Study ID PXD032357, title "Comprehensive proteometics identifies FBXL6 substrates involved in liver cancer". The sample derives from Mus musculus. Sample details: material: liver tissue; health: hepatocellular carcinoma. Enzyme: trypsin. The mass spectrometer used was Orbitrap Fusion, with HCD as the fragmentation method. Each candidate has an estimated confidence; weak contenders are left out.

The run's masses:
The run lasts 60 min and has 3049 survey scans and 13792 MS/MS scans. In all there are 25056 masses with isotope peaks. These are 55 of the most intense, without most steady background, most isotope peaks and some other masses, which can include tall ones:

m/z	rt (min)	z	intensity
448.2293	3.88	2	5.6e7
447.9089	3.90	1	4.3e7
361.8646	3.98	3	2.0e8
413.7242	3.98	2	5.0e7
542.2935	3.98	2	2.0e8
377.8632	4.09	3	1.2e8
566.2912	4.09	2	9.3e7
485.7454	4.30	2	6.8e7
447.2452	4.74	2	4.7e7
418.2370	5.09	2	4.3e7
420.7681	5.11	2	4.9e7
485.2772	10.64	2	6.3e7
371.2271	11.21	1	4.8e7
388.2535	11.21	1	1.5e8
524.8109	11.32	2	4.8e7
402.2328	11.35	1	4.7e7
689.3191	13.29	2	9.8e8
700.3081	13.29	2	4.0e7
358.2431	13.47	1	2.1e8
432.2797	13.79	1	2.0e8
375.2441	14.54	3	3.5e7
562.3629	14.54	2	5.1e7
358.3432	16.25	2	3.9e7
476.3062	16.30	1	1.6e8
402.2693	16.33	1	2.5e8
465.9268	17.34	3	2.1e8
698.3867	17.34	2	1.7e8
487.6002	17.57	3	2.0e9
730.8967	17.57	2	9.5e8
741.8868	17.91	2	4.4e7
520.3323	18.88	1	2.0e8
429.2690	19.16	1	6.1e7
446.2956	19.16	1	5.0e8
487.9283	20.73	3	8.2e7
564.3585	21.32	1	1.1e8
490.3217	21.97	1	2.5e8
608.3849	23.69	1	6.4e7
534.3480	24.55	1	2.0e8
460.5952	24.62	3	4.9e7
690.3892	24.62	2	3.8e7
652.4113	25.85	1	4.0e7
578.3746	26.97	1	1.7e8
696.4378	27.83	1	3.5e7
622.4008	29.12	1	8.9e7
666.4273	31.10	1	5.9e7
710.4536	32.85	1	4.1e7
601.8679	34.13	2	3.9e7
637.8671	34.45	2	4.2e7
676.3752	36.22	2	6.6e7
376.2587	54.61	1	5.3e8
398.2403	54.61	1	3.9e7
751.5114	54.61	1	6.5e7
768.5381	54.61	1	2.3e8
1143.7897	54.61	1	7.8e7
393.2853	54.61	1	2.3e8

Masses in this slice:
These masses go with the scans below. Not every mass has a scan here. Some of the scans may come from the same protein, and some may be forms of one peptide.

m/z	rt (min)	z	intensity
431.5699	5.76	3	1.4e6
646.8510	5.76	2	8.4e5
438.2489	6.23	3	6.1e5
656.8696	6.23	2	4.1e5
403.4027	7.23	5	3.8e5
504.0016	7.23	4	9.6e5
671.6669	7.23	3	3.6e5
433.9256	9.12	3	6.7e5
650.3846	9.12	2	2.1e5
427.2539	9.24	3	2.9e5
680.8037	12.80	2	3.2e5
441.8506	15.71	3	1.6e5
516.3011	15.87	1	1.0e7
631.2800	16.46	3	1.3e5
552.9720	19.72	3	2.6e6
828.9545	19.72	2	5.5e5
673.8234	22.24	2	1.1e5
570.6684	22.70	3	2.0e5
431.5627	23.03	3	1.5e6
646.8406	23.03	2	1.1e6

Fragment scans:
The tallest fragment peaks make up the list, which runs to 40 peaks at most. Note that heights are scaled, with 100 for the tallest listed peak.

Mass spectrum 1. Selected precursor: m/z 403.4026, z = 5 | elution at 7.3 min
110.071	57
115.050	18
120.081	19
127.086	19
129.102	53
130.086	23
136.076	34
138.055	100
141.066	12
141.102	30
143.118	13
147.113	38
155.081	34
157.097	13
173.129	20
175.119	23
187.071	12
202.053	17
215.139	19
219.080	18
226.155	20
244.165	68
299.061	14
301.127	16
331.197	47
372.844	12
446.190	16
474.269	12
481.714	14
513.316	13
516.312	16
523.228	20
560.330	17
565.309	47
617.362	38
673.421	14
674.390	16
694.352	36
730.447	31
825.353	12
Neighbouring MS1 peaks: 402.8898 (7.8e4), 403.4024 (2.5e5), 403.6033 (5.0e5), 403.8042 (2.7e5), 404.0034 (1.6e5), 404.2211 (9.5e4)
Labelled peaks:
244.165: y2
110.071: Imm-H
129.102: y1-H2O
331.197: y3
147.113: y1
155.081: b2-CH4SO
136.076: Imm-Y
130.086: y1-NH3
226.155: y2-H2O
219.080: b2
157.097: y3-H2O^2+
825.353: b8-CH4SO
Peptide call: AM[+15.9949]ADSPHYHTVLTK[+114.0429]SPK
Match confidence: 90%
Source protein: Cystathionine beta-synthase (Cbs, Q91WT9)

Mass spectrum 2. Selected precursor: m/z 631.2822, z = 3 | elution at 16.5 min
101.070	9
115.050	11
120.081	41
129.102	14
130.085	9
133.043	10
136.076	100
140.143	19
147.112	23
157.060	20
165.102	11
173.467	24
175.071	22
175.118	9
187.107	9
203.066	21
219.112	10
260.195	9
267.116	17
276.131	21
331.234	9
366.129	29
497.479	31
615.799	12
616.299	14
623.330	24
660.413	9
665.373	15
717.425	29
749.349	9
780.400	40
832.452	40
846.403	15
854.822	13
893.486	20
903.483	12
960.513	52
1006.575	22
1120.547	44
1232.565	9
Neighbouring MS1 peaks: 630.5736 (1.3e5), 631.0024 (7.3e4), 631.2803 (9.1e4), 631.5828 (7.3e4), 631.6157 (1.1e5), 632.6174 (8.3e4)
Labelled peaks:
136.076: Imm-Y
960.513: y9
1120.547: y10
120.081: Imm-F
832.452: y7
717.425: y6
366.129: b3
147.112: y1
175.071: a2
203.066: b2
129.102: y1-H2O
616.299: y11-H2O^2+ M+1
615.799: y11-H2O^2+
903.483: y8
133.043: Imm-C(cam)
331.234: y3
260.195: y2
101.070: Imm-Q
130.085: y1-NH3
Peptide call: SDYMFQC[+57.0215]GADGSK[+114.0429]ALK
Match confidence: 99%
Source protein: Glutathione synthetase (Gss, P51855)

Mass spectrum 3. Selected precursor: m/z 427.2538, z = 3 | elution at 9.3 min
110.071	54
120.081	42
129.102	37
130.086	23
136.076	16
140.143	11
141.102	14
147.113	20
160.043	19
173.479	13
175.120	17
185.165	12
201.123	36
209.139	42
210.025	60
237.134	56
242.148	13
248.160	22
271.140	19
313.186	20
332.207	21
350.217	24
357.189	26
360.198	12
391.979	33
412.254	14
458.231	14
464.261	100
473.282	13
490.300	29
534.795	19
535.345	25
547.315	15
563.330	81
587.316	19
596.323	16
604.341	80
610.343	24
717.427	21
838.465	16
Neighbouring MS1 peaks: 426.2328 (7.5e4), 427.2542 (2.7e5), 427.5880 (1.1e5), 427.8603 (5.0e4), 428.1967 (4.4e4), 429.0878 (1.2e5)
Labelled peaks:
464.261: b4
563.330: b5
604.341: y4
237.134: b2
110.071: Imm-H
209.139: a2
129.102: y1-H2O
490.300: y3
357.189: NK[+114.0429] internal
350.217: b3
130.086: y1-NH3
248.160: y2
332.207: b3-H2O
717.427: y5
147.113: y1
587.316: y4-NH3
Peptide call: HVLNVLNK[+114.0429]TK
Match confidence: 99%
Source protein: Glutathione synthetase (Gss, P51855)

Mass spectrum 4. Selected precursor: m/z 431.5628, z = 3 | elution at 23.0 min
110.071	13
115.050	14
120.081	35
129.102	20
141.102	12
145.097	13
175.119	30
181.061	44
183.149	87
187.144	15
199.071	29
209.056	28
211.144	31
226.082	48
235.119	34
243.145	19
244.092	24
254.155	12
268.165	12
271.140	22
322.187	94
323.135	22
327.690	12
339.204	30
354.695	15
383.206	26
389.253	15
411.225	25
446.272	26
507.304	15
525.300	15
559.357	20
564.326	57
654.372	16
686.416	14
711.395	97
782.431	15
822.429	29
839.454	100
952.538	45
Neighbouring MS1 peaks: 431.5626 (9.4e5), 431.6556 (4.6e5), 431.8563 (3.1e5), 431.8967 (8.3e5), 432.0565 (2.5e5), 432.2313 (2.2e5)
Labelled peaks:
839.454: y5
711.395: y4
322.187: y2
183.149: PL-CO internal
564.326: y3
226.082: b2-H2O
952.538: y6
120.081: Imm-F
211.144: PL internal
175.119: y1
339.204: PLQ internal
822.429: y5-NH3
244.092: b2
323.135: b3-H2O
525.300: y7^2+
Peptide call: ENPLQFK[+114.0429]FR
Match confidence: 99%
Source protein: Radixin (Rdx, P26043)

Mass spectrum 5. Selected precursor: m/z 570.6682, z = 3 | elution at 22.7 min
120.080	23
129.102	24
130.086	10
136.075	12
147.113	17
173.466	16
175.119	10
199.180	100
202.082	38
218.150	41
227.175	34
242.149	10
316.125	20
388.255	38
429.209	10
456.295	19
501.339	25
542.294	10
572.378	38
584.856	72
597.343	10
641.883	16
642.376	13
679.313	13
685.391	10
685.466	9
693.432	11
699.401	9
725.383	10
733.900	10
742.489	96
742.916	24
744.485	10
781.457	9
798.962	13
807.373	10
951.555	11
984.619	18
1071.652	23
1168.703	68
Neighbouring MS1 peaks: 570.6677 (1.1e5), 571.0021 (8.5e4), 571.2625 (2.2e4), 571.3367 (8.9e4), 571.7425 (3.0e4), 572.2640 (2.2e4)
Labelled peaks:
199.180: a2
742.489: y8
584.856: y11^2+
1168.703: y11
218.150: y2
388.255: y4
572.378: y6
202.082: SN internal
227.175: b2
501.339: y5
129.102: y1-H2O
1071.652: y10
316.125: SNN internal
984.619: y9
147.113: y1
641.883: y12^2+
798.962: y15^2+
130.086: y1-NH3
429.209: LSNN internal
242.149: GLA internal
733.900: y14-NH3^2+
542.294: b5
685.466: y7
Peptide call: ILSNNPSK[+114.0429]GLALGIAK
Match confidence: 99%
Source protein: Glutathione synthetase (Gss, P51855)

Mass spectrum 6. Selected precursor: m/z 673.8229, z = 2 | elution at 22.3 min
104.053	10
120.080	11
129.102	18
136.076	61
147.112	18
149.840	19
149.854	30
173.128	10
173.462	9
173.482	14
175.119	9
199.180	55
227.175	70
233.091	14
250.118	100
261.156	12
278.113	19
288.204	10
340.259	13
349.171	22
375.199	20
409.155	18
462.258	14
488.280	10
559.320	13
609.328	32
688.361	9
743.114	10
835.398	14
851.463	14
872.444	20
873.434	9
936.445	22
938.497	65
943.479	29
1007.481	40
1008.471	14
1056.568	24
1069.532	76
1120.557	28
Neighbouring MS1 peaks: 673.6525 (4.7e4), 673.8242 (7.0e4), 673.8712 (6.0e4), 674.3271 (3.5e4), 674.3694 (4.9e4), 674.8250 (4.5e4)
Labelled peaks:
250.118: a2
1069.532: y8
938.497: y7
136.076: Imm-Y
609.328: y5
349.171: y3
278.113: b2
147.112: y1
129.102: y1-H2O
409.155: b3
462.258: y4
851.463: y6
120.080: Imm-F
104.053: Imm-M
Peptide call: NYMSK[+114.0429]FLSDK
Match confidence: 99%
Source protein: Cystathionine beta-synthase (Cbs, Q91WT9)

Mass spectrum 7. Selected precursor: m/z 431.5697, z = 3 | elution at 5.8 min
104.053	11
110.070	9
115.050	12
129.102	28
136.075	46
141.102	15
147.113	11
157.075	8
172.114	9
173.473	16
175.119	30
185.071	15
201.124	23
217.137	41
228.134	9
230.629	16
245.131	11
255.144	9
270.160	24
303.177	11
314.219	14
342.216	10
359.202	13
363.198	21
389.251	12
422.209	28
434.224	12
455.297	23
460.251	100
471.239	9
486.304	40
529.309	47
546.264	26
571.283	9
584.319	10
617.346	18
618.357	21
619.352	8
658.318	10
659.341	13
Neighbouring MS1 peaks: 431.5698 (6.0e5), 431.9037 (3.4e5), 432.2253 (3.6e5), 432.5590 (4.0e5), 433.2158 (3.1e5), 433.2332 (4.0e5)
Labelled peaks:
460.251: y4
136.075: Imm-Y
175.119: y1
455.297: b3
363.198: y3
618.357: b4
230.629: y4^2+
314.219: a2
342.216: b2
658.318: y6-NH3
571.283: y5-NH3
Peptide call: K[+114.0429]VIYSQPSTR
Match confidence: 99%
Source protein: Junctional adhesion molecule A (F11r, O88792)

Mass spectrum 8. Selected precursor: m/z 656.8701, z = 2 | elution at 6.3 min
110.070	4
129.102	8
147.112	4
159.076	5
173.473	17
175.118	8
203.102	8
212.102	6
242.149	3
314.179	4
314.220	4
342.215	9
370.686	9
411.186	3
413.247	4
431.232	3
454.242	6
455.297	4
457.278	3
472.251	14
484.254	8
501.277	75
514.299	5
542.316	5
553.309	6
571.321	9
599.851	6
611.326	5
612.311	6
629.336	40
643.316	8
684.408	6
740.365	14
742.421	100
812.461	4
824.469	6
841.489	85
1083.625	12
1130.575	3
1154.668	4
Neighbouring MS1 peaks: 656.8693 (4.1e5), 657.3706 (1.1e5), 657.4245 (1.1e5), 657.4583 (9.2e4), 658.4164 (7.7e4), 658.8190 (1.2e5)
Labelled peaks:
742.421: y7
841.489: y8
501.277: y5
629.336: y6
472.251: b4
1083.625: y9
342.215: K[+114.0429]V internal
571.321: b5
175.118: y1
484.254: y5-NH3
612.311: y6-NH3
553.309: b5-H2O
212.102: b3-H2O
454.242: b4-H2O
684.408: b6
824.469: y8-NH3
514.299: TAK[+114.0429]V internal
611.326: y6-H2O
159.076: b2
542.316: y9^2+
1154.668: y10
812.461: b7
314.179: AK[+114.0429] internal
455.297: K[+114.0429]VL internal
314.220: K[+114.0429]V-CO internal
242.149: LQ internal
Peptide call: GTAK[+114.0429]VLQPSAAR
Match confidence: 99%
Source protein: Major vault protein (Mvp, Q9EQK5)

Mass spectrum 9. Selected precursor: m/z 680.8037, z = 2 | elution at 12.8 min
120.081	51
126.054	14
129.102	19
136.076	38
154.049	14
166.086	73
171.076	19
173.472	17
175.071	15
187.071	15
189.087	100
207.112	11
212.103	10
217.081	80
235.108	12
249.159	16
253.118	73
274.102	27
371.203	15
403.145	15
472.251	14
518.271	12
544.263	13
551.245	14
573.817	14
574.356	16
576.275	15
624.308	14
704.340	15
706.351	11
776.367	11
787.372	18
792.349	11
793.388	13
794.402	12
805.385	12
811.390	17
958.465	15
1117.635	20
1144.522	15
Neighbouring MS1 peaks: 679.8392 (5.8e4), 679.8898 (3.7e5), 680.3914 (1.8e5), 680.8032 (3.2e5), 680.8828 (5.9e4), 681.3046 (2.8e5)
Labelled peaks:
189.087: a2
217.081: b2
166.086: y1
253.118: y2
120.081: Imm-F
274.102: b3
811.390: y6
403.145: b4
958.465: y7
187.071: EG internal
1144.522: y9
371.203: K[+114.0429]Q internal
576.275: GEFK[+114.0429] internal
175.071: SS internal
551.245: y5-H2O
472.251: K[+114.0429]QT internal
793.388: y6-H2O
518.271: FK[+114.0429]Q internal
235.108: y2-H2O
792.349: b6
Peptide call: SEGEFK[+114.0429]QTSSF
Match confidence: 99%
Source protein: Junctional adhesion molecule A (F11r, O88792)

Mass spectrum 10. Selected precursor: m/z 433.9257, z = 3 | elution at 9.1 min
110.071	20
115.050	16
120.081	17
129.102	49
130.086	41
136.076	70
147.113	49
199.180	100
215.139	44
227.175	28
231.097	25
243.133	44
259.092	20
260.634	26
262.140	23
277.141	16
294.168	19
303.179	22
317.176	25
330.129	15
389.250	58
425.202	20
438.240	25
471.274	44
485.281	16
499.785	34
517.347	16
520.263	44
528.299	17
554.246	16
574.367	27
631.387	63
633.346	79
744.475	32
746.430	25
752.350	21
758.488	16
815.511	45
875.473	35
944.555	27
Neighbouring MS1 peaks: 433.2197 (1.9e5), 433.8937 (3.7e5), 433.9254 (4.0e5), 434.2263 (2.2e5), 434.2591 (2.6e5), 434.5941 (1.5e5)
Labelled peaks:
199.180: a2
389.250: y2
129.102: y1-H2O
147.113: y1
471.274: y7-NH3^2+
130.086: y1-NH3
227.175: b2
528.299: y8-H2O^2+
Peptide call: LLDQEAKLK[+114.0429]K
Match confidence: 85%
Source protein: Golgin subfamily A member 4 (Golga4, Q91VW5)

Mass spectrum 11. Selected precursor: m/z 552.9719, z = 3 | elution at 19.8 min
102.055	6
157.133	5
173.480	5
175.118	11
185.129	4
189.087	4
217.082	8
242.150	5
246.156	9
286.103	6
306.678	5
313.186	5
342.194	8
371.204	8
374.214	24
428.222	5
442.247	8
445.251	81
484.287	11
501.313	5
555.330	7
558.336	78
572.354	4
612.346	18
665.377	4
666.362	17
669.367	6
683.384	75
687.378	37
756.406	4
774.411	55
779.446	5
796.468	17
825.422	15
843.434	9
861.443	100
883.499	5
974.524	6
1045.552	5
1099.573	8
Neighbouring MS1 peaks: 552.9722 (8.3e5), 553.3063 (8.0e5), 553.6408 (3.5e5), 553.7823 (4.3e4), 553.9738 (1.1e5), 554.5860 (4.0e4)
Labelled peaks:
861.443: y8
445.251: y4
558.336: y5
683.384: b5
774.411: y7
687.378: y6
374.214: y3
612.346: b4
666.362: b5-NH3
796.468: b6
175.118: y1
484.287: b3
246.156: y2
843.434: y8-H2O
371.204: b2
1099.573: b9
217.082: SE internal
342.194: b5^2+
974.524: y9
669.367: y6-H2O
102.055: Imm-E
883.499: b7
428.222: y4-NH3
313.186: LQA internal
779.446: b6-NH3
242.150: QL internal
306.678: b4^2+
157.133: AL-CO internal
185.129: AL internal
756.406: y7-H2O
665.377: b5-H2O
189.087: SE-CO internal
Peptide call: K[+114.0429]QLQALSSELAQAR
Match confidence: 99%
Source protein: Radixin (Rdx, P26043)

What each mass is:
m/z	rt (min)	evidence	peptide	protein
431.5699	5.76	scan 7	K[+114.0429]VIYSQPSTR	F11r
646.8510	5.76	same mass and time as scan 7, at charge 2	K[+114.0429]VIYSQPSTR	F11r
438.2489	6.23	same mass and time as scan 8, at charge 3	GTAK[+114.0429]VLQPSAAR	Mvp
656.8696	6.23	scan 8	GTAK[+114.0429]VLQPSAAR	Mvp
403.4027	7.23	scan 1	AM[+15.9949]ADSPHYHTVLTK[+114.0429]SPK	Cbs
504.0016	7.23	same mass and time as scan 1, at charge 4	AM[+15.9949]ADSPHYHTVLTK[+114.0429]SPK	Cbs
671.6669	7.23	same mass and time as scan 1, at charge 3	AM[+15.9949]ADSPHYHTVLTK[+114.0429]SPK	Cbs
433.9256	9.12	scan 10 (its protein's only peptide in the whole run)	LLDQEAKLK[+114.0429]K	Golga4 (rests on one peptide)
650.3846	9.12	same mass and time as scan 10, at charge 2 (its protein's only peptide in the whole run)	LLDQEAKLK[+114.0429]K	Golga4 (rests on one peptide)
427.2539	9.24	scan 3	HVLNVLNK[+114.0429]TK	Gss
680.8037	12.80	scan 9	SEGEFK[+114.0429]QTSSF	F11r
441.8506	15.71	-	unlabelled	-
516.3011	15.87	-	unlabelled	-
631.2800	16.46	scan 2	SDYMFQC[+57.0215]GADGSK[+114.0429]ALK	Gss
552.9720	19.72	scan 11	K[+114.0429]QLQALSSELAQAR	Rdx
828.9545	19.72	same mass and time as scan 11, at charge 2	K[+114.0429]QLQALSSELAQAR	Rdx
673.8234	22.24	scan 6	NYMSK[+114.0429]FLSDK	Cbs
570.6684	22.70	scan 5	ILSNNPSK[+114.0429]GLALGIAK	Gss
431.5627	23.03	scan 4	ENPLQFK[+114.0429]FR	Rdx
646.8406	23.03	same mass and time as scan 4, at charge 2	ENPLQFK[+114.0429]FR	Rdx

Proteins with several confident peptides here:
- Scans 1 and 6: 2 peptides of Cystathionine beta-synthase (Cbs, Q91WT9). These scans cover residues 56-72 and 377-386 of its 561 residues.
- Scans 2, 3 and 5: 3 peptides of Glutathione synthetase (Gss, P51855). These scans cover residues 126-141, 165-174 and 179-194 of its 474 residues.
- Scans 4 and 11: 2 peptides of Radixin (Rdx, P26043). These scans cover residues 73-81 and 526-539 of its 583 residues.
- Scans 7 and 9: 2 peptides of Junctional adhesion molecule A (F11r, O88792). These scans cover residues 278-298 of its 300 residues.